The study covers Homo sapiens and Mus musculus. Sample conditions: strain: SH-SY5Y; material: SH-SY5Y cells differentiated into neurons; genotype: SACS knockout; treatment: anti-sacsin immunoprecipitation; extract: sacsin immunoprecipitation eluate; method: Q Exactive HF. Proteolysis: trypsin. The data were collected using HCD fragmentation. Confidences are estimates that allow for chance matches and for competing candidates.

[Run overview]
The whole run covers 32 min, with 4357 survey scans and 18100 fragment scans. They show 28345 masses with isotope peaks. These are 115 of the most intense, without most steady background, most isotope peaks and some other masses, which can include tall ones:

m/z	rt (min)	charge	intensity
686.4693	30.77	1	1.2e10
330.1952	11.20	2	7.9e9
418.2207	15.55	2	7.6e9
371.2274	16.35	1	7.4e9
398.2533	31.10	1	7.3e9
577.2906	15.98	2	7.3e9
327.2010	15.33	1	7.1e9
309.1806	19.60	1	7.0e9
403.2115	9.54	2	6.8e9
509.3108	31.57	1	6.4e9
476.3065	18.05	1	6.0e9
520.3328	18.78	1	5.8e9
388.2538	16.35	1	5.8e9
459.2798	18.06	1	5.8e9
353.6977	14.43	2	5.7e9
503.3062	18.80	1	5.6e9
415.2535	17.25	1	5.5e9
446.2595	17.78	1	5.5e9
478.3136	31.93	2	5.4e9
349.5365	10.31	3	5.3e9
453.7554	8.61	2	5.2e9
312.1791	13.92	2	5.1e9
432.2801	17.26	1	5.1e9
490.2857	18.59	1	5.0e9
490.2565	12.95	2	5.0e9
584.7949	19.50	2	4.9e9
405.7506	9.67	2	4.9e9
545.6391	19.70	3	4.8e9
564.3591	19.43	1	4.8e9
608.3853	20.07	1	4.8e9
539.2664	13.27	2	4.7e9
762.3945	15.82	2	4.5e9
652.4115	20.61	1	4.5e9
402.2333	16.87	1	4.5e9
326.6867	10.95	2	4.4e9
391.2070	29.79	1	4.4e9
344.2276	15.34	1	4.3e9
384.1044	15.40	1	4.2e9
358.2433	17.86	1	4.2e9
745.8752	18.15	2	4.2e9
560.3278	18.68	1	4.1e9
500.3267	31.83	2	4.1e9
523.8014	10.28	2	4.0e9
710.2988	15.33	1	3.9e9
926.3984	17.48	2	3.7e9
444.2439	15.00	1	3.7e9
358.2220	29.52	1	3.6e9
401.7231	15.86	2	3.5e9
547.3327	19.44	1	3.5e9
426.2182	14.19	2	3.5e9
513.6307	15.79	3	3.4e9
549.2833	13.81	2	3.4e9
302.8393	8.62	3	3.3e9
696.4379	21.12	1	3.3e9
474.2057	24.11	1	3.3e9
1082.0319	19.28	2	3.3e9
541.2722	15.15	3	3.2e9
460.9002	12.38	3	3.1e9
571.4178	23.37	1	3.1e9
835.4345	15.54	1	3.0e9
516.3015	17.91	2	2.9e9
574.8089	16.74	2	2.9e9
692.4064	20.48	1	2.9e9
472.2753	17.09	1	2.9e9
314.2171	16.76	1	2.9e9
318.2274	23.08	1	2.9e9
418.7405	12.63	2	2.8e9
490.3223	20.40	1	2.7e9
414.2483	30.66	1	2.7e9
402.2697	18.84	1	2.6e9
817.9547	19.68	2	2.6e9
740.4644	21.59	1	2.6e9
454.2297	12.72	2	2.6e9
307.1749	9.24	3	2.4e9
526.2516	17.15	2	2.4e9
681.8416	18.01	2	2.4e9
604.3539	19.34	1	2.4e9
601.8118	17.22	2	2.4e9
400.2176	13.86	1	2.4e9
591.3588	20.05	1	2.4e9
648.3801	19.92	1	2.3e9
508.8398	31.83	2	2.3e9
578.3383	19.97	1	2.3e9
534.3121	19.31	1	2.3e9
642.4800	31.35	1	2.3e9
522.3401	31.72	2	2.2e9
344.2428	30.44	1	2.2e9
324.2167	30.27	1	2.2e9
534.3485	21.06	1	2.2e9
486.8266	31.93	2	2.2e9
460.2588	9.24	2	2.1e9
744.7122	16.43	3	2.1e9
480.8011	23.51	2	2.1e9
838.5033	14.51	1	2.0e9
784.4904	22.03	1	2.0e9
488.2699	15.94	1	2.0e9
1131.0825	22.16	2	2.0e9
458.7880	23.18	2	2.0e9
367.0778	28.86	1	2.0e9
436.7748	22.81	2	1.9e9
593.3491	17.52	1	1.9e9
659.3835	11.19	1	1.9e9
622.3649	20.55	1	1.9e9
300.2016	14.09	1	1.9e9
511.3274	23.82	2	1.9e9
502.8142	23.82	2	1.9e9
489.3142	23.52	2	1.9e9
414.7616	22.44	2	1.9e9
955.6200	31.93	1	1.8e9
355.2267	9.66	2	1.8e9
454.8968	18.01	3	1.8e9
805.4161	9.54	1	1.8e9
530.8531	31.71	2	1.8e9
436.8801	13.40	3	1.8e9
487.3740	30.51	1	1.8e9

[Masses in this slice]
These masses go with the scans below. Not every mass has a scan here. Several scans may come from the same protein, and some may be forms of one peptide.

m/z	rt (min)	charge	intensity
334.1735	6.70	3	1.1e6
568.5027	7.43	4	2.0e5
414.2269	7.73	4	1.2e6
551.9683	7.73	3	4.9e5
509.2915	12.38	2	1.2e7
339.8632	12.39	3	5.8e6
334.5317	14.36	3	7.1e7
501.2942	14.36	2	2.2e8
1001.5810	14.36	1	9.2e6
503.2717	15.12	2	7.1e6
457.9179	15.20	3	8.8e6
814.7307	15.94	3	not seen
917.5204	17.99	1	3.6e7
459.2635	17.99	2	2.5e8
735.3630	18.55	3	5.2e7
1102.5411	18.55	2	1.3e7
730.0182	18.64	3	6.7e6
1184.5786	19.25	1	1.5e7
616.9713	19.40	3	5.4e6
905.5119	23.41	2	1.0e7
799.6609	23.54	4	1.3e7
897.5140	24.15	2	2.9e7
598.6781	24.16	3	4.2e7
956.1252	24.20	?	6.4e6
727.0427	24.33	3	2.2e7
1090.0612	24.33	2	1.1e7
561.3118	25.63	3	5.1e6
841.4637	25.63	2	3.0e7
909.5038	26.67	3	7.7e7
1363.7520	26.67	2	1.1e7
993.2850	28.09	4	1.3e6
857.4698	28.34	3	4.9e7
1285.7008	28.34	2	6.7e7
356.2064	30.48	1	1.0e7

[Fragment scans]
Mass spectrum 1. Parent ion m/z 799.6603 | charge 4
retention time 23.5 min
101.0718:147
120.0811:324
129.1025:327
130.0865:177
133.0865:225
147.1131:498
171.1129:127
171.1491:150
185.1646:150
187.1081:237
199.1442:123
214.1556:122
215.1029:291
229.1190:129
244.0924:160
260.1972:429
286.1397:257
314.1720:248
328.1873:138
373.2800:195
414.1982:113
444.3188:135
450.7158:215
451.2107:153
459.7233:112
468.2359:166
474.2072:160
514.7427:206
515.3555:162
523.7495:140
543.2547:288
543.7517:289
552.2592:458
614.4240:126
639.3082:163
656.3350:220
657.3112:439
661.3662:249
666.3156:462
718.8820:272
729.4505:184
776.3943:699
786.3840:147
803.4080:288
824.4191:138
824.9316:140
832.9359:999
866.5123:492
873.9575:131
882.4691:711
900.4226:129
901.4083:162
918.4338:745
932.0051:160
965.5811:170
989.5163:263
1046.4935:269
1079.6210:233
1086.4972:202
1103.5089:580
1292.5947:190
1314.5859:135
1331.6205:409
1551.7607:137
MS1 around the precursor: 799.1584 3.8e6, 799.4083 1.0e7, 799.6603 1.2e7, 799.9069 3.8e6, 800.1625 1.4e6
Peak identities: y(1) 147.1131, y(2) 260.1972, y(3) 373.2800, y(4) 444.3188, y(5) 515.3555, y(6) 614.4240, y(7) 729.4505, y(8) 866.5123, y(9) 965.5811, y(10) 1079.6210, y(12)++ 661.3662, y(13)++ 718.8820, y(14)++ 776.3943, y(15)++ 832.9359, y(16)++ 882.4691, y(17)++ 932.0051, y(18)++ 989.5163, b(5) 656.3350, b(6) 803.4080, b(7) 918.4338, b(7)++ 459.7233, b(8) 1046.4935, b(8)++ 523.7495, b(9) 1103.5089, b(9)++ 552.2592, b(11) 1331.6205, b(11)++ 666.3156, y(1)-H2O 129.1025, y(1)-NH3 130.0865, y(15)-NH3++ 824.4191, y(16)-NH3++ 873.9575, b(5)-NH3 639.3082, b(6)-NH3 786.3840, b(7)-H2O 900.4226, b(7)-NH3 901.4083, b(7)-H2O++ 450.7158, b(7)-NH3++ 451.2107, b(8)-H2O++ 514.7427, b(9)-NH3 1086.4972, b(9)-H2O++ 543.2547, b(9)-NH3++ 543.7517, b(11)-NH3 1314.5859, b(11)-H2O++ 657.3112, a(1) 101.0718, a(2) 214.1556, internal-GL 171.1129, internal-VV-CO 171.1491, internal-DV-CO 187.1081, internal-VV 199.1442, internal-DV 215.1029, internal-LD 229.1190, internal-DQ 244.0924, internal-GLD 286.1397, internal-DVV 314.1720, internal-LDV 328.1873, internal-DQGL 414.1982, imm(F) 120.0811
Possible identities: {"QLREEFDQGLDVVLDDNQNVHDVAALLK at M+2": "99%"}

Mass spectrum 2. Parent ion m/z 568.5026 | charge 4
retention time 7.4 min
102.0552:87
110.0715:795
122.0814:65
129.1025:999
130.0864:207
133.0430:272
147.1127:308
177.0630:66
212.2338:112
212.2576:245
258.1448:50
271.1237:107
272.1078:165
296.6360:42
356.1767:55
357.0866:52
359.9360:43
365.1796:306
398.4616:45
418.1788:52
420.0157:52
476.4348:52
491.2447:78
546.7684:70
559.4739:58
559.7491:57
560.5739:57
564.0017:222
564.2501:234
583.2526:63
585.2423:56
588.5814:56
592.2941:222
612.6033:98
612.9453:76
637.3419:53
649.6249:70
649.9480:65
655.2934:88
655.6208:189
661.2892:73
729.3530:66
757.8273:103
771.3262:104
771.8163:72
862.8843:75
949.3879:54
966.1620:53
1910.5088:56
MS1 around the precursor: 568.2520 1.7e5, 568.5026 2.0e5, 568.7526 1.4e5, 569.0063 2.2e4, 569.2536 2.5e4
Peak identities: y(1) 147.1127, y(4) 491.2447, y(5) 592.2941, y(6) 729.3530, y(6)++ 365.1796, y(9)++ 564.2501, y(14)++ 862.8843, b(3) 418.1788, b(7) 949.3879, b(12)++ 771.3262, y(1)-H2O 129.1025, y(1)-NH3 130.0864, y(2)-H2O 258.1448, y(6)-H2O++ 356.1767, b(2)-H2O 271.1237, b(2)-NH3 272.1078, a(1) 133.0430, parent-NH3++++ 564.0017, imm(E) 102.0552, imm(H) 110.0715
Possible identities: {"C(+57.02)KEQC(+57.02)SRPPTC(+57.02)HHTSQEK at M+1": "90%"}

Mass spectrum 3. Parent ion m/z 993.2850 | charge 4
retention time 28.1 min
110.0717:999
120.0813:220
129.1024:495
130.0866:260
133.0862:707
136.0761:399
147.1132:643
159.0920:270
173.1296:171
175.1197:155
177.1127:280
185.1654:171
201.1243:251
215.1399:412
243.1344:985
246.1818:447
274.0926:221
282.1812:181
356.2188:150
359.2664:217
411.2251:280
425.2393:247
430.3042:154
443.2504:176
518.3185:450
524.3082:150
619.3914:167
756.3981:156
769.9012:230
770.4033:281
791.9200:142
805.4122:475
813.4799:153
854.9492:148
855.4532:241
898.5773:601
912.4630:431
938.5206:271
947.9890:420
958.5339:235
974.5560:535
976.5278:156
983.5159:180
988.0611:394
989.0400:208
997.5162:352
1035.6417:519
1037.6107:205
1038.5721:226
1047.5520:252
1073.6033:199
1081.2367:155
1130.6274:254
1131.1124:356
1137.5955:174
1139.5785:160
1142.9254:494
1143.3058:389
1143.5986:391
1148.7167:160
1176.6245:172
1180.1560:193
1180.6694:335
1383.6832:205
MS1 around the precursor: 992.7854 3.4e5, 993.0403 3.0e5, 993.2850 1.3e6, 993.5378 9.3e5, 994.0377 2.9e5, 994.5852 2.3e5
Peak identities: y(1) 147.1132, y(2) 246.1818, y(3) 359.2664, y(4) 430.3042, y(10) 898.5773, y(11) 1035.6417, y(11)++ 518.3185, y(12) 1148.7167, y(19)++ 938.5206, y(20)++ 988.0611, y(23)++ 1130.6274, y(24)++ 1180.1560, b(2) 243.1344, b(3) 356.2188, b(4) 443.2504, b(13)++ 769.9012, b(14)++ 805.4122, b(15)++ 854.9492, b(16)++ 912.4630, b(17)++ 947.9890, b(18)++ 997.5162, b(21)++ 1139.5785, y(1)-H2O 129.1024, y(1)-NH3 130.0866, b(4)-H2O 425.2393, b(5)-H2O 524.3082, a(2) 215.1399, internal-LS-CO 173.1296, internal-LS 201.1243, imm(H) 110.0717, imm(W) 159.0920, b(13)++ 13C 770.4033, b(15)++ 13C 855.4532
Possible identities: {"IELSVWKDDLTTHAVDAVVNAANEDLLHGGGLALALVK at M+2": "99%"}

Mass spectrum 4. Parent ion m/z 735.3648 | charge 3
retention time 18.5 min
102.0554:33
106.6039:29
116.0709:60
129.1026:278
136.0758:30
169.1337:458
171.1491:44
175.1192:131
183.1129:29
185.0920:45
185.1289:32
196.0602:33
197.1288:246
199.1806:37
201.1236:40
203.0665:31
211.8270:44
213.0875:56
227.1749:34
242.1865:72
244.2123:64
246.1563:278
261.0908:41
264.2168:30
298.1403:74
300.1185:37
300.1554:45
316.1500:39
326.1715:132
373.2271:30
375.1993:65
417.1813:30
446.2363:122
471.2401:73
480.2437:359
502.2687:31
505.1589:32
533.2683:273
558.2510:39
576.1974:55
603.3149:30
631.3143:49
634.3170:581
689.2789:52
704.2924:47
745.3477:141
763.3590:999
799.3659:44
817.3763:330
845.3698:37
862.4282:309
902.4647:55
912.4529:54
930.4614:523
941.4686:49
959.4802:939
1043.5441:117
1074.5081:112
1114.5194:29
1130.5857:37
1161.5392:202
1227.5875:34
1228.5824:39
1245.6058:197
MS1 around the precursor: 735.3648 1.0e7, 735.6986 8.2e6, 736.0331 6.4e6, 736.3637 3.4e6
Peak identities: y(1) 175.1192, y(2) 246.1563, y(3) 375.1993, y(4) 446.2363, y(5) 533.2683, y(6) 634.3170, y(7) 763.3590, y(8) 862.4282, y(9) 959.4802, y(9)++ 480.2437, y(10) 1074.5081, y(11) 1161.5392, b(2) 242.1865, b(3) 373.2271, b(4) 502.2687, b(5) 631.3143, b(7) 817.3763, b(8) 930.4614, b(9) 1043.5441, b(10) 1130.5857, b(11) 1245.6058, y(7)-H2O 745.3477, y(9)-H2O 941.4686, y(9)-H2O++ 471.2401, b(7)-H2O 799.3659, b(8)-H2O 912.4529, b(11)-H2O 1227.5875, b(11)-NH3 1228.5824, a(5) 603.3149, a(8) 902.4647, internal-PV-CO 169.1337, internal-LS-H2O 183.1129, internal-DP-CO 185.0920, internal-AL 185.1289, internal-PV 197.1288, internal-LL-CO 199.1806, internal-LS 201.1236, internal-SD 203.0665, internal-DP 213.0875, internal-LL 227.1749, internal-ME 261.0908, internal-LSD-H2O 298.1403, internal-SDP 300.1185, internal-DAL 300.1554, internal-LSD 316.1500, internal-PVE 326.1715, internal-MEED 505.1589, imm(E) 102.0554
Possible identities: {"IKMEEDALLSDPVETSAEAR": "99%"}

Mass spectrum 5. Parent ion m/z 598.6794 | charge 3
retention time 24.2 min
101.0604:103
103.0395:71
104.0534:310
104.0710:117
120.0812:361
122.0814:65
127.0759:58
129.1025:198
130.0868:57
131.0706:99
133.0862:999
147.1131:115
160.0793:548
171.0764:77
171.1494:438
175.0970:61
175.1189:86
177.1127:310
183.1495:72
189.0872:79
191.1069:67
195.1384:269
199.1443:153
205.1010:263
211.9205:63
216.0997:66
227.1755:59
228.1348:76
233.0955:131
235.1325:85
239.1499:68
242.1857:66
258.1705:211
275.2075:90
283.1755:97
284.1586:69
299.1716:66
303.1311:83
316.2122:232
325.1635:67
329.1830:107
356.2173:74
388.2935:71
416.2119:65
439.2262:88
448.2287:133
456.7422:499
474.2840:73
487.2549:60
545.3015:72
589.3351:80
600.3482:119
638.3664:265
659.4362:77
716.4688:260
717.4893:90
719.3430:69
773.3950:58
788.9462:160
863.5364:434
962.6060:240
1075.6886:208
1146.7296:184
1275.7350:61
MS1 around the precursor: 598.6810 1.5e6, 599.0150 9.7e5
Peak identities: y(1) 147.1131, y(2) 275.2075, y(3) 388.2935, y(7) 716.4688, y(8) 863.5364, y(9) 962.6060, y(10) 1075.6886, y(11) 1146.7296, b(2) 233.0955, b(7) 719.3430, y(1)-H2O 129.1025, y(1)-NH3 130.0868, a(2) 205.1010, internal-GSA 216.0997, internal-NLA 299.1716, internal-STN 303.1311, internal-TNL 329.1830, internal-STNL 416.2119, imm(M) 104.0534, imm(F) 120.0812
Possible identities: {"MTSTNLALVFGSALLKK": "99%"}

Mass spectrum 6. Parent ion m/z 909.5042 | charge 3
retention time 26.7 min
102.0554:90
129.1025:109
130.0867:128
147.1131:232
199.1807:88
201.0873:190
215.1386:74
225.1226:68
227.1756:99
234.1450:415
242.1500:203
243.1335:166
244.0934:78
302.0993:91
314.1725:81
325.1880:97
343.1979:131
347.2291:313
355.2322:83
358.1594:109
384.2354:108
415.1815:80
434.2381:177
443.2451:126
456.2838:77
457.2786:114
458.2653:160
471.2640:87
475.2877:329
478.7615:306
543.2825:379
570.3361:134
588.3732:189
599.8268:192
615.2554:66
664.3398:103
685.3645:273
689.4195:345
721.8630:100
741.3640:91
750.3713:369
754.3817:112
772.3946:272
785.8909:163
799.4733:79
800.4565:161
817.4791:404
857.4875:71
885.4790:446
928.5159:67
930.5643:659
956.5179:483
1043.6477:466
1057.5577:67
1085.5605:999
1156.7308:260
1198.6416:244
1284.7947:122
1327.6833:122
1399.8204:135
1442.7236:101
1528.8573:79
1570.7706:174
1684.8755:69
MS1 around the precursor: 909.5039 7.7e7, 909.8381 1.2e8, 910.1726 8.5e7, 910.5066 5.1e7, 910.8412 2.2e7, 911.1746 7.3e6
Peak identities: y(1) 147.1131, y(2) 234.1450, y(3) 347.2291, y(4) 475.2877, y(5) 588.3732, y(6) 689.4195, y(7) 817.4791, y(8) 930.5643, y(9) 1043.6477, y(10) 1156.7308, y(12) 1284.7947, y(13) 1399.8204, y(14) 1528.8573, b(4) 384.2354, b(5) 471.2640, b(6) 570.3361, b(7) 685.3645, b(8) 772.3946, b(9) 885.4790, b(9)++ 443.2451, b(10) 956.5179, b(10)++ 478.7615, b(11) 1085.5605, b(11)++ 543.2825, b(12) 1198.6416, b(12)++ 599.8268, b(13) 1327.6833, b(14) 1442.7236, b(14)++ 721.8630, b(15)++ 750.3713, b(16) 1570.7706, b(16)++ 785.8909, y(1)-H2O 129.1025, y(1)-NH3 130.0867, y(4)-H2O 457.2786, y(4)-NH3 458.2653, y(7)-H2O 799.4733, y(7)-NH3 800.4565, b(8)-H2O 754.3817, b(9)-H2O++ 434.2381, b(15)-H2O++ 741.3640, a(9) 857.4875, a(10) 928.5159, a(11) 1057.5577, internal-LL-CO 199.1807, internal-AE 201.0873, internal-TL 215.1386, internal-EL-H2O 225.1226, internal-LL 227.1756, internal-LQ 242.1500, internal-EL 243.1335, internal-DGA 244.0934, internal-EDG 302.0993, internal-LAE 314.1725, internal-LQT-H2O 325.1880, internal-LQT 343.1979, internal-LLQ 355.2322, internal-LED 358.1594, internal-LEDG 415.1815, internal-LLQT 456.2838, imm(E) 102.0554
Possible identities: {"RGAVSVDSLAELEDGALLLQTLQLSK": "99%"}

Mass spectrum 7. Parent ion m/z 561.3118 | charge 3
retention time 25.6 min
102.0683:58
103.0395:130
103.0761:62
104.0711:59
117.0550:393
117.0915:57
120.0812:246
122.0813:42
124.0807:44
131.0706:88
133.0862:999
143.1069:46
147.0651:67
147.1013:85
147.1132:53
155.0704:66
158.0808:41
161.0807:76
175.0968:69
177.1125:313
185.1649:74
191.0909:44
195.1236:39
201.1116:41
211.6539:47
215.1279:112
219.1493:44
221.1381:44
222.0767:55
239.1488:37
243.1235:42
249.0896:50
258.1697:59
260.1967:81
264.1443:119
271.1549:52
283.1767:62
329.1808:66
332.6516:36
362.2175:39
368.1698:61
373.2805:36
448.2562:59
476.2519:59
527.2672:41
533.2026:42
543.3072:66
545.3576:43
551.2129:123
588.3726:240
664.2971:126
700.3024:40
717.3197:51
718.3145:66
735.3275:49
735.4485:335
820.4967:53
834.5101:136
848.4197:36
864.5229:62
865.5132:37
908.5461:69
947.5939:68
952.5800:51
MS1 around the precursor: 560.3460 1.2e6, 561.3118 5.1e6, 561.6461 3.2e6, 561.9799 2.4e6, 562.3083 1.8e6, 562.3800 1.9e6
Peak identities: y(1) 147.1132, y(2) 260.1967, y(3) 373.2805, y(6) 588.3726, y(8) 834.5101, y(9) 947.5939, b(2) 249.0896, b(5) 551.2129, b(6) 664.2971, b(7) 735.3275, b(8) 848.4197, b(5)-H2O 533.2026, b(7)-H2O 717.3197, b(7)-NH3 718.3145, internal-TNL 329.1808, imm(F) 120.0812
Possible identities: {"M(+15.99)TSTNLALVFGSALLK": "99%"}

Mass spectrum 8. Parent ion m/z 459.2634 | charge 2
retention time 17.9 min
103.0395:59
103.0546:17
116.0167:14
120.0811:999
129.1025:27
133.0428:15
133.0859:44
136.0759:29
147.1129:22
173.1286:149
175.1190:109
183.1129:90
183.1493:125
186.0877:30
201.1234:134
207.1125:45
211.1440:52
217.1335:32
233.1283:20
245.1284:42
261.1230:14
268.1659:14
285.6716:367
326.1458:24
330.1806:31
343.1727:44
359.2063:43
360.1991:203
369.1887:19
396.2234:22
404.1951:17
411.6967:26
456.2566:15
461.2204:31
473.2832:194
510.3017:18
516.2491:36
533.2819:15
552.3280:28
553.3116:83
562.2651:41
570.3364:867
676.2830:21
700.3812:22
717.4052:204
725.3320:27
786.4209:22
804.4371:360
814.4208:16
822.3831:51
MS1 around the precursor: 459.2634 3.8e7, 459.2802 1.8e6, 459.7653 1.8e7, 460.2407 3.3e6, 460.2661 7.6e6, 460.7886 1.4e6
Peak identities: y(1) 175.1190, y(3) 360.1991, y(4) 473.2832, y(5) 570.3364, y(5)++ 285.6716, y(6) 717.4052, y(6)++ 359.2063, y(7) 804.4371, b(2) 201.1234, y(3)-NH3 343.1727, y(4)-NH3 456.2566, y(5)-NH3 553.3116, y(6)-NH3 700.3812, y(7)-H2O 786.4209, b(2)-H2O 183.1129, b(3)-H2O 330.1806, a(2) 173.1286, internal-PI-CO 183.1493, internal-GQ 186.0877, internal-PI 211.1440, internal-FP-CO 217.1335, internal-FP 245.1284, internal-PIG 268.1659, internal-PIGQ 396.2234, imm(F) 120.0811
Possible identities: {"ISFPIGQR": "99%"}

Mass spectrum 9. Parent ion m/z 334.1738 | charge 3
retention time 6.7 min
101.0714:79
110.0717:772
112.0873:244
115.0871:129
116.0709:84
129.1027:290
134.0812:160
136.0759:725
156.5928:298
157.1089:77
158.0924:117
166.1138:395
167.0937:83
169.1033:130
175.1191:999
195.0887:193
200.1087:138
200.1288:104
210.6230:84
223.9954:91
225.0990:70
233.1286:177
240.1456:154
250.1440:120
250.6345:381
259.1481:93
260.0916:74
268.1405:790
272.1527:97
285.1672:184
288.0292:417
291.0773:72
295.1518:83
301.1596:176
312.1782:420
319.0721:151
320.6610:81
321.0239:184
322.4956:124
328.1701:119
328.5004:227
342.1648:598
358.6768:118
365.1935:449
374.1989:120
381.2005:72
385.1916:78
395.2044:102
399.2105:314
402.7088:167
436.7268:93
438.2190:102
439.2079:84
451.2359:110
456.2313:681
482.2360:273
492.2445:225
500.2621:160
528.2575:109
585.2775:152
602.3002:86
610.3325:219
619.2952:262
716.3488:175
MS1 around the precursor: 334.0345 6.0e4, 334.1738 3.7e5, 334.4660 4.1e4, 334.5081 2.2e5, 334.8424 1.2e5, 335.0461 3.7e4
Peak identities: y(1) 175.1191, y(2) 312.1782, y(2)++ 156.5928, y(3) 399.2105, y(3)++ 200.1087, y(4) 456.2313, y(5) 619.2952, y(6) 716.3488, y(6)++ 358.6768, y(7)++ 436.7268, b(2) 285.1672, b(5) 602.3002, y(1)-H2O 157.1089, y(1)-NH3 158.0924, y(2)-NH3 295.1518, y(3)-H2O 381.2005, y(4)-H2O 438.2190, y(4)-NH3 439.2079, b(2)-NH3 268.1405, b(2)-H2O++ 134.0812, b(3)-NH3 365.1935, b(4)-NH3 528.2575, b(5)-NH3 585.2775, a(1) 101.0714, parent-H2O+++ 328.1701, parent-NH3+++ 328.5004, internal-SH 225.0990, imm(H) 110.0717, imm(R-NH3) 112.0873, imm(Y) 136.0759
Possible identities: {"QRPYGSHR": "99%"}

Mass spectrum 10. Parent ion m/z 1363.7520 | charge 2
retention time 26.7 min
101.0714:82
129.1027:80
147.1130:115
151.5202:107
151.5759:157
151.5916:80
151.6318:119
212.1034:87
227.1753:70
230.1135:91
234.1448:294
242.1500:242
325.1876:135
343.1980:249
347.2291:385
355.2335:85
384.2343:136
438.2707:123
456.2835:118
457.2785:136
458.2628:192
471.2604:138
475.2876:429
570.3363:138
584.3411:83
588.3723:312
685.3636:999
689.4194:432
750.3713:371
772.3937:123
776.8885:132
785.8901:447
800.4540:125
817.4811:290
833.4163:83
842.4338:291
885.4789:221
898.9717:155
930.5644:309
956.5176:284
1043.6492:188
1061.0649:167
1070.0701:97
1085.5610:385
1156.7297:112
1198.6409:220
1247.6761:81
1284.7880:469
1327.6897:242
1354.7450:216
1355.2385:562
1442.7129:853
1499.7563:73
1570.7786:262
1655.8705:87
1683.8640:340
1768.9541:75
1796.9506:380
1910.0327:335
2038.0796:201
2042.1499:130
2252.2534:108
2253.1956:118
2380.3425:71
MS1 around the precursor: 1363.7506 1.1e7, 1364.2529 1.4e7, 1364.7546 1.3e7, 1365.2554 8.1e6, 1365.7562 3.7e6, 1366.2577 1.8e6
The same neutral mass as scan 6, in a different charge state and at about the same time. The peaks in common include scan 6's y(4), y(5), y(6), y(7), y(8), y(9), y(10) and y(12).
Peak identities: y(1) 147.1130, y(2) 234.1448, y(3) 347.2291, y(4) 475.2876, y(5) 588.3723, y(6) 689.4194, y(7) 817.4811, y(8) 930.5644, y(9) 1043.6492, y(10) 1156.7297, y(12) 1284.7880, y(19) 2042.1499, b(4) 384.2343, b(6) 570.3363, b(7) 685.3636, b(8) 772.3937, b(9) 885.4789, b(10) 956.5176, b(11) 1085.5610, b(12) 1198.6409, b(13) 1327.6897, b(14) 1442.7129, b(15)++ 750.3713, b(16) 1570.7786, b(16)++ 785.8901, b(17) 1683.8640, b(17)++ 842.4338, b(18) 1796.9506, b(18)++ 898.9717, b(19) 1910.0327, b(20) 2038.0796, b(21)++ 1070.0701, y(1)-H2O 129.1027, y(4)-H2O 457.2785, y(4)-NH3 458.2628, y(7)-NH3 800.4540, b(16)-H2O++ 776.8885, b(21)-H2O++ 1061.0649, a(17) 1655.8705, a(18) 1768.9541, parent-H2O++ 1354.7450, parent-NH3++ 1355.2385, internal-QT-H2O 212.1034, internal-LL 227.1753, internal-QT 230.1135, internal-LQ 242.1500, internal-LQT-H2O 325.1876, internal-LQT 343.1980, internal-LLQ 355.2335, internal-LLQT 456.2835, internal-QTLQ 471.2604, imm(Q) 101.0714
Possible identities: {"RGAVSVDSLAELEDGALLLQTLQLSK": "99%"}

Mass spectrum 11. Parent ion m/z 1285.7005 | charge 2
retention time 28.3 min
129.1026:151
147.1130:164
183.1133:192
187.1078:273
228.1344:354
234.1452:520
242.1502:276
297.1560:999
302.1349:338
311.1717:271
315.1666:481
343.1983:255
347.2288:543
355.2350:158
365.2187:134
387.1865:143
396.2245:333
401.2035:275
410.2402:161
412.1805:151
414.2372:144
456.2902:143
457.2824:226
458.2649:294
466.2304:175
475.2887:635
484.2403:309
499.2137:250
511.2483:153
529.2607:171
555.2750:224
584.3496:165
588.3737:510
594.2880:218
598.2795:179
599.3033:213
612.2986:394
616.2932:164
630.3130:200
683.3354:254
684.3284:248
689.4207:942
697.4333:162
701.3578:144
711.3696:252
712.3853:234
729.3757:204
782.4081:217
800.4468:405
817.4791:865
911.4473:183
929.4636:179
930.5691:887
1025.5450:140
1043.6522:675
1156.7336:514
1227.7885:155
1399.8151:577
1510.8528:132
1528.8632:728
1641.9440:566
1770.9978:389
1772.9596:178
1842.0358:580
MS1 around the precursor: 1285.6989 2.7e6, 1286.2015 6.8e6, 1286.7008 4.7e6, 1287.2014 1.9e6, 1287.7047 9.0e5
Relative to scan 10, the neutral mass is about 156.10 Da lighter. Shared peaks include that scan's y(3), y(4), y(5), y(6), y(7), y(8), y(9) and y(10). Moved by the same mass: that scan's b(4) to 228.1344 (b(3) here), b(6) to 414.2372 (b(5) here), b(7) to 529.2607 (b(6) here), b(8) to 616.2932 (b(7) here), b(9) to 729.3757 (b(8) here).
Peak identities: y(1) 147.1130, y(2) 234.1452, y(3) 347.2288, y(4) 475.2887, y(5) 588.3737, y(6) 689.4207, y(7) 817.4791, y(8) 930.5691, y(9) 1043.6522, y(10) 1156.7336, y(11) 1227.7885, y(13) 1399.8151, y(14) 1528.8632, y(15) 1641.9440, y(16) 1770.9978, y(17) 1842.0358, b(3) 228.1344, b(4) 315.1666, b(5) 414.2372, b(6) 529.2607, b(7) 616.2932, b(8) 729.3757, b(10) 929.4636, y(1)-H2O 129.1026, y(4)-H2O 457.2824, y(4)-NH3 458.2649, y(7)-NH3 800.4468, y(14)-H2O 1510.8528, b(4)-H2O 297.1560, b(5)-H2O 396.2245, b(6)-H2O 511.2483, b(7)-H2O 598.2795, b(8)-H2O 711.3696, b(9)-H2O 782.4081, b(10)-H2O 911.4473, internal-VS 187.1078, internal-LQ 242.1502, internal-SVD 302.1349, internal-LQT 343.1983, internal-LLQ 355.2350, internal-DSLA 387.1865, internal-VSVD 401.2035
Possible identities: {"GAVSVDSLAELEDGALLLQTLQLSK": "99%"}

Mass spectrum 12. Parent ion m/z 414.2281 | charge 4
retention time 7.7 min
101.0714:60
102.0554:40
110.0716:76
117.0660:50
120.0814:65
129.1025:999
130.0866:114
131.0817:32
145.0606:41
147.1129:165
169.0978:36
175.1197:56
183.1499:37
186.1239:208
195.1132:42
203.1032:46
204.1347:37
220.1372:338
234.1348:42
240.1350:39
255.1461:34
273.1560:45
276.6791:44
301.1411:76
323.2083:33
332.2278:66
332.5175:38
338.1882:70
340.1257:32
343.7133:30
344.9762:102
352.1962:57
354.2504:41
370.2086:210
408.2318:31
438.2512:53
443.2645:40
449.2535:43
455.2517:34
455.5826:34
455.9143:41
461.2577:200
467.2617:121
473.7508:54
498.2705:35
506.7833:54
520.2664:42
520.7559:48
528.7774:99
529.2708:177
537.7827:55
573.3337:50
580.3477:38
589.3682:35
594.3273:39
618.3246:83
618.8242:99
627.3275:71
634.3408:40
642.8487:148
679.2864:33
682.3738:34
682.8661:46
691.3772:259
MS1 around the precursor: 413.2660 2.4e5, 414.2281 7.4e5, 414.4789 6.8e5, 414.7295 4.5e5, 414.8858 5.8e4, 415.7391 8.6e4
Peak identities: y(1) 147.1129, y(3) 332.2278, y(5) 589.3682, y(8)++ 473.7508, y(9)++ 537.7827, y(10)++ 594.3273, y(11)++ 642.8487, y(12)++ 691.3772, y(12)+++ 461.2577, b(2) 145.0606, b(3) 273.1560, b(4) 370.2086, b(5) 467.2617, b(5)++ 234.1348, b(6) 580.3477, y(1)-H2O 129.1025, y(1)-NH3 130.0866, y(4)-H2O 443.2645, y(9)-H2O++ 528.7774, y(9)-NH3++ 529.2708, y(11)-NH3++ 634.3408, y(12)-H2O++ 682.3738, y(12)-NH3++ 682.8661, b(3)-H2O 255.1461, b(4)-H2O 352.1962, b(5)-H2O 449.2535, a(2) 117.0660, internal-GK 186.1239, internal-PP 195.1132, internal-KPP 323.2083, imm(Q) 101.0714, imm(E) 102.0554
Possible identities: {"SGKPPLQNNEKEGKK": "99%"}

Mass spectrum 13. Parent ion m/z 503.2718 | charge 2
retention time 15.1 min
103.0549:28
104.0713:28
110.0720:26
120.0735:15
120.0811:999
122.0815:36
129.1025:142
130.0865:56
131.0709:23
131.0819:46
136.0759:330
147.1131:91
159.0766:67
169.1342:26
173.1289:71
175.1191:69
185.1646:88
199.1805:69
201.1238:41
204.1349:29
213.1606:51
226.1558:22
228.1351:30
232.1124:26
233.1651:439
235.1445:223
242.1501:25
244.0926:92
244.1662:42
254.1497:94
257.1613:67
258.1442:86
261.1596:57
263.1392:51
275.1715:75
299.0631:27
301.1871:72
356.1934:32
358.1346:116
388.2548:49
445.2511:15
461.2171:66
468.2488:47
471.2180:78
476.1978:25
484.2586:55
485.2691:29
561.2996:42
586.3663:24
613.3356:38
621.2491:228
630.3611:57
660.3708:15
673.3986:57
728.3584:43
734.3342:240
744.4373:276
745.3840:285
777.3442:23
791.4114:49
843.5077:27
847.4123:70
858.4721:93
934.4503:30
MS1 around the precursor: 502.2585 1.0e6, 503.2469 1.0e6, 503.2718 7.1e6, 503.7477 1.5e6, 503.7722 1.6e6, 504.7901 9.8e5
Peak identities: y(1) 147.1131, y(2) 275.1715, y(3) 388.2548, y(5) 630.3611, y(6) 745.3840, y(7) 858.4721, b(2) 261.1596, y(1)-H2O 129.1025, y(1)-NH3 130.0865, y(2)-H2O 257.1613, y(2)-NH3 258.1442, y(4)-NH3 485.2691, y(5)-NH3 613.3356, y(6)-NH3 728.3584, a(2) 233.1651, internal-NL 228.1351, internal-LQ 242.1501, internal-DQ 244.0926, internal-QNL 356.1934, internal-DQN 358.1346, internal-LDQN 471.2180, imm(F) 120.0811
Possible identities: {"FLDQNLQK": "90%"}

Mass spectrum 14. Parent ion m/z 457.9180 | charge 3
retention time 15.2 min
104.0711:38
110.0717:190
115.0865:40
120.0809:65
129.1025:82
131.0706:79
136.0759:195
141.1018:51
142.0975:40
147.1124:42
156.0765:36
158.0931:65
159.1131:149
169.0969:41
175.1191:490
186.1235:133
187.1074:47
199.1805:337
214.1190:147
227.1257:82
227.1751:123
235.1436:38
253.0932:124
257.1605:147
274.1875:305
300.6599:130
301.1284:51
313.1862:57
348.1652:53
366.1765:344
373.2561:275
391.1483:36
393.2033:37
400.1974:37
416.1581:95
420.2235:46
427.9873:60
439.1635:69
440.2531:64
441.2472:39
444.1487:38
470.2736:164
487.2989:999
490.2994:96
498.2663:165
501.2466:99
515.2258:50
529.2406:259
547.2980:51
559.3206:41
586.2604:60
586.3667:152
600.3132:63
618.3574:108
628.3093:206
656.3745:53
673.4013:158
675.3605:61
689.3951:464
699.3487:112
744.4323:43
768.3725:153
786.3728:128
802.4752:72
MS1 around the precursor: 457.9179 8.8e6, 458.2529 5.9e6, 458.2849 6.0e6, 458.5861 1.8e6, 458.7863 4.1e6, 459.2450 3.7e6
Peak identities: y(1) 175.1191, y(2) 274.1875, y(3) 373.2561, y(4) 487.2989, y(5) 586.3667, y(6) 673.4013, y(7) 744.4323, y(11)+++ 420.2235, b(3) 366.1765, b(4) 529.2406, b(5) 628.3093, b(6) 699.3487, b(7) 786.3728, y(1)-NH3 158.0931, y(2)-NH3 257.1605, y(4)-NH3 470.2736, y(6)-NH3 656.3745, b(3)-H2O 348.1652, b(7)-H2O 768.3725, a(4) 501.2466, a(5) 600.3132, internal-SV-CO 159.1131, internal-SV-H2O 169.0969, internal-VN-CO 186.1235, internal-SV 187.1074, internal-VN 214.1190, internal-DH 253.0932, internal-HY 301.1284, internal-VNV 313.1862, internal-HYV 400.1974, internal-DHY 416.1581, internal-DHYV 515.2258, imm(H) 110.0717, imm(Y) 136.0759
Possible identities: {"IDHYVASVNVVR": "99%"}

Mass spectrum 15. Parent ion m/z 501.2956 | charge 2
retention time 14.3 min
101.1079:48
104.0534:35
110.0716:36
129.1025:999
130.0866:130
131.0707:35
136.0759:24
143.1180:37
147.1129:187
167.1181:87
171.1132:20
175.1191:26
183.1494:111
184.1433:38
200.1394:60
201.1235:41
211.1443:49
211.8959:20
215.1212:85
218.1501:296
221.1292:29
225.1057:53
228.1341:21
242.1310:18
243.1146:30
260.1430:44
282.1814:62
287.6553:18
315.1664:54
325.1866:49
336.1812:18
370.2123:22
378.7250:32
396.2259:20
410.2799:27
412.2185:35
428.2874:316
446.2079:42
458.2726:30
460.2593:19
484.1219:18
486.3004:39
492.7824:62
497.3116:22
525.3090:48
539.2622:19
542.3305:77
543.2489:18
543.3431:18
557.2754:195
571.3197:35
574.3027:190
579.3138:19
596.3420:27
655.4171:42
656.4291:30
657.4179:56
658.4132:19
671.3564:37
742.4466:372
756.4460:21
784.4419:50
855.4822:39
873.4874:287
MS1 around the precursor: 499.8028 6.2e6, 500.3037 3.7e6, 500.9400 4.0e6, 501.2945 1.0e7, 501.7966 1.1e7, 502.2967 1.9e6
Peak identities: y(1) 147.1129, y(2) 218.1501, y(4) 428.2874, y(5) 542.3305, y(6) 655.4171, y(7) 742.4466, y(8) 873.4874, b(2) 260.1430, b(4) 460.2593, b(5) 574.3027, b(5)++ 287.6553, b(6) 671.3564, b(6)++ 336.1812, b(7) 784.4419, b(8) 855.4822, y(1)-H2O 129.1025, y(1)-NH3 130.0866, y(2)-H2O 200.1394, y(2)-NH3 201.1235, y(4)-H2O 410.2799, y(5)-NH3 525.3090, b(2)-H2O 242.1310, b(2)-NH3 243.1146, b(5)-NH3 557.2754, a(1) 101.1079, a(7) 756.4460, parent-NH3++ 492.7824, internal-PI-CO 183.1494, internal-PI 211.1443, internal-LN 228.1341, internal-PIA 282.1814, internal-SLN 315.1664, internal-LNP 325.1866, internal-NPIA 396.2259, internal-SLNP 412.2185, internal-MSLN 446.2079, imm(M) 104.0534
Possible identities: {"KMSLNPIAK": "99%"}

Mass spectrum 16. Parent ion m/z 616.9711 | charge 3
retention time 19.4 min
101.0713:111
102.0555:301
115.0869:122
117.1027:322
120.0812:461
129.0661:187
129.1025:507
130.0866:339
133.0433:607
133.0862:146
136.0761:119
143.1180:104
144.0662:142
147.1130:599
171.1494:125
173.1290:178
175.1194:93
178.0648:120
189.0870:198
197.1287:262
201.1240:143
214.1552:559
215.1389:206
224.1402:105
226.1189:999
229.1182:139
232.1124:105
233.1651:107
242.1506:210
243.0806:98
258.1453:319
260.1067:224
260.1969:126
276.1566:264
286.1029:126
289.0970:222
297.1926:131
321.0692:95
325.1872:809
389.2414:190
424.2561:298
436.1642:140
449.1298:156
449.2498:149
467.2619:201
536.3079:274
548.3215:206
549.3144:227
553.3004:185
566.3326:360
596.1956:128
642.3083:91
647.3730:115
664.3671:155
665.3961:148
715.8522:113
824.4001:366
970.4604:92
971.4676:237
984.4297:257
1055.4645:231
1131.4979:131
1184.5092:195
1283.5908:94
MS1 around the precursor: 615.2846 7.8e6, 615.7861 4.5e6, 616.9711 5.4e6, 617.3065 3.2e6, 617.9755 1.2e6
Peak identities: y(1) 147.1130, y(2) 276.1566, y(3) 389.2414, y(4) 536.3079, y(5) 664.3671, y(6) 824.4001, y(7) 984.4297, y(8) 1055.4645, y(9) 1184.5092, y(10) 1283.5908, b(2) 242.1506, b(4) 467.2619, b(5) 566.3326, b(6) 665.3961, y(1)-H2O 129.1025, y(1)-NH3 130.0866, y(2)-H2O 258.1453, b(2)-H2O 224.1402, b(4)-H2O 449.2498, b(5)-H2O 548.3215, a(1) 101.0713, a(2) 214.1552, internal-PQV 325.1872, internal-PQVV 424.2561, internal-C(+57.02)QF 436.1642, internal-C(+57.02)C(+57.02)Q 449.1298, internal-PQVVE 553.3004, internal-C(+57.02)C(+57.02)QF 596.1956, imm(E) 102.0555, imm(F) 120.0812, imm(C(cam)) 133.0433
Possible identities: {"QIPQVVEAC(+57.02)C(+57.02)QFIEK": "99%"}

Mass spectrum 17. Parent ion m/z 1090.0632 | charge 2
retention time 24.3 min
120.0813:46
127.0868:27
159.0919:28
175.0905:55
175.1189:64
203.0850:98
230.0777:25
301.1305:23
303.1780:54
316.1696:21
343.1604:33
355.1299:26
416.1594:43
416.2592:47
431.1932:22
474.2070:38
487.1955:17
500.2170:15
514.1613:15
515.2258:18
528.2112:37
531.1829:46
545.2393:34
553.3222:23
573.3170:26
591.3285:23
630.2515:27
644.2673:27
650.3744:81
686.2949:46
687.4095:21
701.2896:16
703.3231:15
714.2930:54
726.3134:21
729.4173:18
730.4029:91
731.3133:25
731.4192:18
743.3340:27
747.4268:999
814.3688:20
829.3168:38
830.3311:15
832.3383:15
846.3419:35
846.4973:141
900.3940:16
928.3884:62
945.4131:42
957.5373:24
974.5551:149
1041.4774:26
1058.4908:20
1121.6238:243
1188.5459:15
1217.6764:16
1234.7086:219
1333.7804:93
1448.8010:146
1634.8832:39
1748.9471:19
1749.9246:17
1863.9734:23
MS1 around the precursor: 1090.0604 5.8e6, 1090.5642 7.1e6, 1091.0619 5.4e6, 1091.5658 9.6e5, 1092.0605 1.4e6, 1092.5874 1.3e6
Peak identities: y(1) 175.1189, y(2) 303.1780, y(3) 416.2592, y(4) 553.3222, y(5) 650.3744, y(6) 747.4268, y(7) 846.4973, y(8) 974.5551, y(9) 1121.6238, y(10) 1234.7086, y(11) 1333.7804, y(12) 1448.8010, y(13) 1634.8832, b(2) 203.0850, b(3) 316.1696, b(4) 431.1932, b(5) 545.2393, b(6) 731.3133, b(7) 846.3419, b(8) 945.4131, b(9) 1058.4908, y(6)-NH3 730.4029, y(8)-NH3 957.5373, y(10)-NH3 1217.6764, b(5)-NH3 528.2112, b(6)-NH3 714.2930, b(7)-NH3 829.3168, b(8)-NH3 928.3884, b(9)-NH3 1041.4774, b(10)-NH3 1188.5459, a(2) 175.0905, a(6) 703.3231, internal-DN 230.0777, internal-NW 301.1305, internal-IDN 343.1604, internal-DNW 416.1594, internal-NWDV 515.2258, internal-DNWD 531.1829, internal-PPHIQ 573.3170, imm(F) 120.0813, imm(W) 159.0919
Possible identities: {"AMIDNWDVLFQVPPHIQR": "99%"}

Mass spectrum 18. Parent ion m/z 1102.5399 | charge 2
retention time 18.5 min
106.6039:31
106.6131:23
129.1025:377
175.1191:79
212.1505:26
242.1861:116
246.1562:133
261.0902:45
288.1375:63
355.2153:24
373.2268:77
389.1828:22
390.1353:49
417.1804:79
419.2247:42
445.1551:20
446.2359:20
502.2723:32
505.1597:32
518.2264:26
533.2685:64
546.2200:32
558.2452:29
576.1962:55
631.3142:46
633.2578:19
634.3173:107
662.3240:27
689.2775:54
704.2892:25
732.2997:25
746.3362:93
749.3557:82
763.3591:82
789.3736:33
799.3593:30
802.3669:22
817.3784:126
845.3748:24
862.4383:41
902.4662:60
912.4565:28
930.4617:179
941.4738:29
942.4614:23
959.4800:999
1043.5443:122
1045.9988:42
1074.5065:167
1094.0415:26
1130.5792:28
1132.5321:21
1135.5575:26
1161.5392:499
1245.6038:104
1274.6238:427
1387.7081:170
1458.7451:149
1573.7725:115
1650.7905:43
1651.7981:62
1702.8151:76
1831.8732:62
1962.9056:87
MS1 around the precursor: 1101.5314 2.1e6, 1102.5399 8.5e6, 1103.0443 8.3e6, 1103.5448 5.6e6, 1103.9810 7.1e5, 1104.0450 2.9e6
Same neutral mass as scan 4, at another charge and at about the same time. Recurring here: that scan's y(2), y(4), y(5), y(6), y(7), y(9), y(10) and y(11).
Peak identities: y(1) 175.1191, y(2) 246.1562, y(4) 446.2359, y(5) 533.2685, y(6) 634.3173, y(7) 763.3591, y(9) 959.4800, y(10) 1074.5065, y(11) 1161.5392, y(12) 1274.6238, y(13) 1387.7081, y(14) 1458.7451, y(15) 1573.7725, y(16) 1702.8151, y(17) 1831.8732, y(18) 1962.9056, y(19)++ 1045.9988, b(2) 242.1861, b(3) 373.2268, b(4) 502.2723, b(5) 631.3142, b(6) 746.3362, b(7) 817.3784, b(8) 930.4617, b(9) 1043.5443, b(10) 1130.5792, b(11) 1245.6038, y(9)-H2O 941.4738, y(9)-NH3 942.4614, b(3)-H2O 355.2153, b(7)-H2O 799.3593, b(8)-H2O 912.4565, a(8) 902.4662, internal-ME 261.0902, internal-KME 389.1828, internal-MEE 390.1353, internal-EEDA 445.1551, internal-MEED 505.1597, internal-KMEE 518.2264
Possible identities: {"IKMEEDALLSDPVETSAEAR": "99%"}

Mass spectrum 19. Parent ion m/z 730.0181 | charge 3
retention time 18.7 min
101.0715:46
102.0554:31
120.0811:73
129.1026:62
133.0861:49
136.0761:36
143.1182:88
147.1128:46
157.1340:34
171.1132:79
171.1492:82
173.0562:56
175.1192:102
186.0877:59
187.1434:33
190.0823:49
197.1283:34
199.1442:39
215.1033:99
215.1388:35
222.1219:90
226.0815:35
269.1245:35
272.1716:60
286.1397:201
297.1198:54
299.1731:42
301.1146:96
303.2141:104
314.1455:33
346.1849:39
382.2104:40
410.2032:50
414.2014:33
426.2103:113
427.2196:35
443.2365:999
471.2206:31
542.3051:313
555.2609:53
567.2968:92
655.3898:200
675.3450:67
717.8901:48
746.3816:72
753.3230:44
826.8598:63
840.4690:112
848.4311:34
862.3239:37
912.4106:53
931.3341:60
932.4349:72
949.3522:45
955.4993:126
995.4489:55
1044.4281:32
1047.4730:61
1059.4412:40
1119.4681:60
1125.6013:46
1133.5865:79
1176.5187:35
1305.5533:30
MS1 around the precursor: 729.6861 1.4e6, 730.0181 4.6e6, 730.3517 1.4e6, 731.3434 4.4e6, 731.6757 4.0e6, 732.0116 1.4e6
Peak identities: y(1) 175.1192, y(3) 346.1849, y(4) 443.2365, y(4)++ 222.1219, y(5) 542.3051, y(6) 655.3898, y(8) 840.4690, y(9) 955.4993, y(11) 1125.6013, b(2) 215.1388, b(7) 862.3239, b(8) 949.3522, b(10) 1119.4681, y(4)-NH3 426.2103, b(2)-H2O 197.1283, b(9)-H2O 1044.4281, a(2) 187.1434, internal-IG-CO 143.1182, internal-IG 171.1132, internal-DG 173.0562, internal-GQ 186.0877, internal-PGN 269.1245, internal-GID 286.1397, internal-GQL 299.1731, internal-DGQ 301.1146, internal-IDGQ 414.2014, imm(Q) 101.0715, imm(E) 102.0554
Possible identities: {"ITENC(+57.02)EDSIGIDGQLVPGNR at M+1": "99%"}

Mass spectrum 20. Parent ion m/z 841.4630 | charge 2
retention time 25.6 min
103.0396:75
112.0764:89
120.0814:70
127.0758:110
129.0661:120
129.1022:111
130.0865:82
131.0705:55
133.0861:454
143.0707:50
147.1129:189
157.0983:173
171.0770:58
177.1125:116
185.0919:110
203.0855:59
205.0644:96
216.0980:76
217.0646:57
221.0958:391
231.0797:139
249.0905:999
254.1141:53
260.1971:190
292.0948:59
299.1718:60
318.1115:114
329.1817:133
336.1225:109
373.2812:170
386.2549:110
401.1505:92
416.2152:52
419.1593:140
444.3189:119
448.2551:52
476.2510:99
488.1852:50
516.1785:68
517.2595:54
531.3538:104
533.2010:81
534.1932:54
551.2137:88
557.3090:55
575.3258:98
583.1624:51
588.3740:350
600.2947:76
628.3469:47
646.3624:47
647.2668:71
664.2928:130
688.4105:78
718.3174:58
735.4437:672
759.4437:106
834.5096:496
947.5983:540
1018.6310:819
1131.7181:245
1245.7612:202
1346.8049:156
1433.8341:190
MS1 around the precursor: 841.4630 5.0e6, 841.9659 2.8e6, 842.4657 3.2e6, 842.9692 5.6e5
The same neutral mass as scan 7, in a different charge state and at about the same time. Recurring here: that scan's b(5), b(6), y(1), y(2), y(3), y(6), y(8) and y(9).
Peak identities: y(1) 147.1129, y(2) 260.1971, y(3) 373.2812, y(4) 444.3189, y(5) 531.3538, y(6) 588.3740, y(7) 735.4437, y(8) 834.5096, y(9) 947.5983, y(10) 1018.6310, y(11) 1131.7181, y(12) 1245.7612, y(13) 1346.8049, y(14) 1433.8341, b(2) 249.0905, b(3) 336.1225, b(5) 551.2137, b(6) 664.2928, y(1)-H2O 129.1022, y(1)-NH3 130.0865, b(2)-CH4SO 185.0919, b(2)-H2O 231.0797, b(3)-H2O 318.1115, b(4)-H2O 419.1593, b(5)-H2O 533.2010, b(6)-NH3 647.2668, a(2) 221.0958, internal-TN 216.0980, internal-NLA 299.1718, internal-TNL 329.1817, internal-STNL 416.2152, imm(F) 120.0814
Possible identities: {"M(+15.99)TSTNLALVFGSALLK": "99%"}

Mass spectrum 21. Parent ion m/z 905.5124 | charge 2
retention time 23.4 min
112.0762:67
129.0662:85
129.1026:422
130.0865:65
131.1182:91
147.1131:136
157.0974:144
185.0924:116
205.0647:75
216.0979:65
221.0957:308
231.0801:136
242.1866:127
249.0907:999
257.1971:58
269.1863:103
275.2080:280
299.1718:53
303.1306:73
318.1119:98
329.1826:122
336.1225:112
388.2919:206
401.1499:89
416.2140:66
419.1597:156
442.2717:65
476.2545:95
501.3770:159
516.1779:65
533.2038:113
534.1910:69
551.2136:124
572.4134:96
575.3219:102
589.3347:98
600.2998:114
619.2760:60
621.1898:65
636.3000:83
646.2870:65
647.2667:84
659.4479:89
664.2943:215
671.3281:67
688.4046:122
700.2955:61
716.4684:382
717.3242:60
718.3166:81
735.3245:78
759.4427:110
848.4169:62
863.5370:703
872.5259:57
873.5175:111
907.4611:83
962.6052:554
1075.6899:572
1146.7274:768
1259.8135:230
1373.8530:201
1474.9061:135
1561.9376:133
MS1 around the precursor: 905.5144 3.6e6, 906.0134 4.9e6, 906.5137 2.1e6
Against scan 5, this peptide measures about 15.99 Da heavier. Recurring here: scan 5's y(1), y(2), y(3), y(7), y(8), y(9), y(10) and y(11). Shifted by that mass: scan 5's b(2) to 249.0907.
Peak identities: y(1) 147.1131, y(2) 275.2080, y(3) 388.2919, y(4) 501.3770, y(5) 572.4134, y(6) 659.4479, y(7) 716.4684, y(8) 863.5370, y(9) 962.6052, y(10) 1075.6899, y(11) 1146.7274, y(12) 1259.8135, y(13) 1373.8530, y(14) 1474.9061, y(15) 1561.9376, b(2) 249.0907, b(3) 336.1225, b(5) 551.2136, b(6) 664.2943, b(8) 848.4169, y(1)-H2O 129.1026, y(1)-NH3 130.0865, y(2)-H2O 257.1971, b(2)-CH4SO 185.0924, b(2)-H2O 231.0801, b(3)-H2O 318.1119, b(4)-H2O 419.1597, b(5)-H2O 533.2038, b(5)-NH3 534.1910, b(6)-CH4SO 600.2998, b(6)-H2O 646.2870, b(6)-NH3 647.2667, b(7)-H2O 717.3242, a(2) 221.0957, a(6) 636.3000, parent-CH4SO++ 873.5175, internal-TN 216.0979, internal-LK 242.1866, internal-NLA 299.1718, internal-STN 303.1306, internal-TNL 329.1826, internal-STNL 416.2140
Possible identities: {"M(+15.99)TSTNLALVFGSALLKK": "99%"}

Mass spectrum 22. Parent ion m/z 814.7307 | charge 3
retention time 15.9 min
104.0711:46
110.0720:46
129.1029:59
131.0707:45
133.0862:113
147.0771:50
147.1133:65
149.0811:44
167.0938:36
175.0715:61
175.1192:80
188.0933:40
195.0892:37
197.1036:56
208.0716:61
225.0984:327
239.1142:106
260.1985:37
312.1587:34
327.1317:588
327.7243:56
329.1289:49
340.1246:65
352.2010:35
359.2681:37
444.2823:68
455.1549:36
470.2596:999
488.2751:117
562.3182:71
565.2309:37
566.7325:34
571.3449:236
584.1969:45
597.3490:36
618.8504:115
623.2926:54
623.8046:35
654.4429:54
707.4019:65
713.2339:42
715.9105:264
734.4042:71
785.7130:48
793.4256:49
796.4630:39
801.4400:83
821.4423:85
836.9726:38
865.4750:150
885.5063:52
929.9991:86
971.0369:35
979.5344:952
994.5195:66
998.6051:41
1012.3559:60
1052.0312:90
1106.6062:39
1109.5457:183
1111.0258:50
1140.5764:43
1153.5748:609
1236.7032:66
Peak identities: y(1) 175.1192, y(5) 654.4429, y(5)++ 327.7243, y(9)++ 562.3182, y(10) 1236.7032, y(10)++ 618.8504, y(12)++ 715.9105, y(14)++ 801.4400, y(15)++ 836.9726, y(16)++ 865.4750, y(17)++ 929.9991, y(18)++ 994.5195, y(19)++ 1052.0312, y(20)++ 1109.5457, y(21)+++ 785.7130, b(2) 225.0984, b(3) 340.1246, b(4) 455.1549, b(5) 584.1969, b(6) 713.2339, b(10) 1012.3559, y(9)-NH3 1106.6062, y(12)-NH3++ 707.4019, a(2) 197.1036, imm(H) 110.0720
Possible identities: {"SHDDEEGAGNPPIPEQDRPLLR": "90%"}

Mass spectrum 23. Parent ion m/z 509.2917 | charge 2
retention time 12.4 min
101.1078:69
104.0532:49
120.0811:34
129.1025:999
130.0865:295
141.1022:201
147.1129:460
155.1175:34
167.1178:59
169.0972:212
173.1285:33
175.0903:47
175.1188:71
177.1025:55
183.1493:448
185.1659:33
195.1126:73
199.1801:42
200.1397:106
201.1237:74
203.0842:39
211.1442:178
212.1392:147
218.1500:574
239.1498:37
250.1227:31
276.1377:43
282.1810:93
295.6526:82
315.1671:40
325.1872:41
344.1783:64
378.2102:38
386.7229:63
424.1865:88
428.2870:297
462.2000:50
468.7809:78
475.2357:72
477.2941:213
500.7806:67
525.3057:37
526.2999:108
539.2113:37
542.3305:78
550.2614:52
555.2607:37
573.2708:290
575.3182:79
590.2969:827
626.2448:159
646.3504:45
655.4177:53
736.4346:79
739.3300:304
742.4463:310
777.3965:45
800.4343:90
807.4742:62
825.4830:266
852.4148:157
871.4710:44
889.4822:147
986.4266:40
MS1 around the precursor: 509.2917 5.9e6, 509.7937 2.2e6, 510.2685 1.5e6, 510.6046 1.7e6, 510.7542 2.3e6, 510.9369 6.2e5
Against scan 15, this peptide measures about 15.99 Da heavier. Recurring here: scan 15's y(1), y(2), y(4), y(5), y(6) and y(7). Shifted by that mass, divided by the ion's charge: scan 15's b(2) to 276.1377, b(5) to 590.2969, b(5)++ to 295.6526, b(6)++ to 344.1783, b(7) to 800.4343.
Peak identities: y(1) 147.1129, y(2) 218.1500, y(4) 428.2870, y(5) 542.3305, y(6) 655.4177, y(7) 742.4463, y(8) 889.4822, b(2) 276.1377, b(5) 590.2969, b(5)++ 295.6526, b(6)++ 344.1783, b(7) 800.4343, b(8) 871.4710, y(1)-H2O 129.1025, y(1)-NH3 130.0865, y(2)-H2O 200.1397, y(2)-NH3 201.1237, y(5)-NH3 525.3057, y(8)-CH4SO 825.4830, b(2)-CH4SO 212.1392, b(5)-CH4SO 526.2999, b(5)-NH3 573.2708, b(7)-CH4SO 736.4346, b(8)-CH4SO 807.4742, a(1) 101.1078, parent-CH4SO++ 477.2941, parent-NH3++ 500.7806, internal-PI-CO 183.1493, internal-PI 211.1442, internal-PIA 282.1810, internal-SLN 315.1671, internal-LNP 325.1872, internal-M(+15.99)SLN 462.2000, imm(M) 104.0532
Possible identities: {"KM(+15.99)SLNPIAK": "99%"}

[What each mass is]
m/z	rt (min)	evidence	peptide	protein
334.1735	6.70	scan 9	QRPYGSHR	DSP
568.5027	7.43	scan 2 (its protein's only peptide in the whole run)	C(+57.02)KEQC(+57.02)SRPPTC(+57.02)HHTSQEK at M+1	NFXL1 (rests on one peptide)
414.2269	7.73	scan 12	SGKPPLQNNEKEGKK	ABCD3
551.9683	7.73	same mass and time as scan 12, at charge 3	SGKPPLQNNEKEGKK	ABCD3
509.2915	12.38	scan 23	KM(+15.99)SLNPIAK	ARHGAP36
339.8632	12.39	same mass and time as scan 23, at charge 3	KM(+15.99)SLNPIAK	ARHGAP36
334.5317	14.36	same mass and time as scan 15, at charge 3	KMSLNPIAK	ARHGAP36
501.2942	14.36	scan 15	KMSLNPIAK	ARHGAP36
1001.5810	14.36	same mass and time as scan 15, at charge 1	KMSLNPIAK	ARHGAP36
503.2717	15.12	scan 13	FLDQNLQK	DSP
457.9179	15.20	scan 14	IDHYVASVNVVR	ARHGAP36
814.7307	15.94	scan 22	SHDDEEGAGNPPIPEQDRPLLR	ARHGAP36
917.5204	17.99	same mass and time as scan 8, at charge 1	ISFPIGQR	ARHGAP36
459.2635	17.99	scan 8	ISFPIGQR	ARHGAP36
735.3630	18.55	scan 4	IKMEEDALLSDPVETSAEAR	ARHGAP36
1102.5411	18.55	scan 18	IKMEEDALLSDPVETSAEAR	ARHGAP36
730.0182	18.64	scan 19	ITENC(+57.02)EDSIGIDGQLVPGNR at M+1	ARHGAP36
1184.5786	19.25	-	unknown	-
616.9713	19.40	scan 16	QIPQVVEAC(+57.02)C(+57.02)QFIEK	ARHGAP36
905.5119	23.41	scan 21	M(+15.99)TSTNLALVFGSALLKK	ARHGAP36
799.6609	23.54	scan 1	QLREEFDQGLDVVLDDNQNVHDVAALLK at M+2	ARHGAP36
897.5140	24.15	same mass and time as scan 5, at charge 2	MTSTNLALVFGSALLKK	ARHGAP36
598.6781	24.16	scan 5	MTSTNLALVFGSALLKK	ARHGAP36
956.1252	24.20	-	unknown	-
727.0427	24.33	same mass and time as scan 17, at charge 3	AMIDNWDVLFQVPPHIQR	ARHGAP36
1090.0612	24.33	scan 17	AMIDNWDVLFQVPPHIQR	ARHGAP36
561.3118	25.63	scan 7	M(+15.99)TSTNLALVFGSALLK	ARHGAP36
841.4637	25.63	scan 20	M(+15.99)TSTNLALVFGSALLK	ARHGAP36
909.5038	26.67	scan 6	RGAVSVDSLAELEDGALLLQTLQLSK	ARHGAP36
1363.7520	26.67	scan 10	RGAVSVDSLAELEDGALLLQTLQLSK	ARHGAP36
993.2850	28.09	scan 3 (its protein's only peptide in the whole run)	IELSVWKDDLTTHAVDAVVNAANEDLLHGGGLALALVK at M+2	PARP9 (rests on one peptide)
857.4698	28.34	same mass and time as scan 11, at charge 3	GAVSVDSLAELEDGALLLQTLQLSK	ARHGAP36
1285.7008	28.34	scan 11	GAVSVDSLAELEDGALLLQTLQLSK	ARHGAP36
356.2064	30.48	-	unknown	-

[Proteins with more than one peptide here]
- Scans 1, 4, 5, 6, 7, 8, 10, 11, 14, 15, 16, 17, 18, 19, 20, 21, 22 and 23: 13 peptides of Rho GTPase-activating protein 36 (ARHGAP36, Q6ZRI8). These scans cover residues 185-218, 225-248, 268-295, 354-390, 405-434, 464-483 and 510-531 of its 547 residues.
- Scans 9 and 13: 2 peptides of Desmoplakin (DSP, P15924). These scans cover residues 1057-1064 and 1944-1951 of its 2871 residues.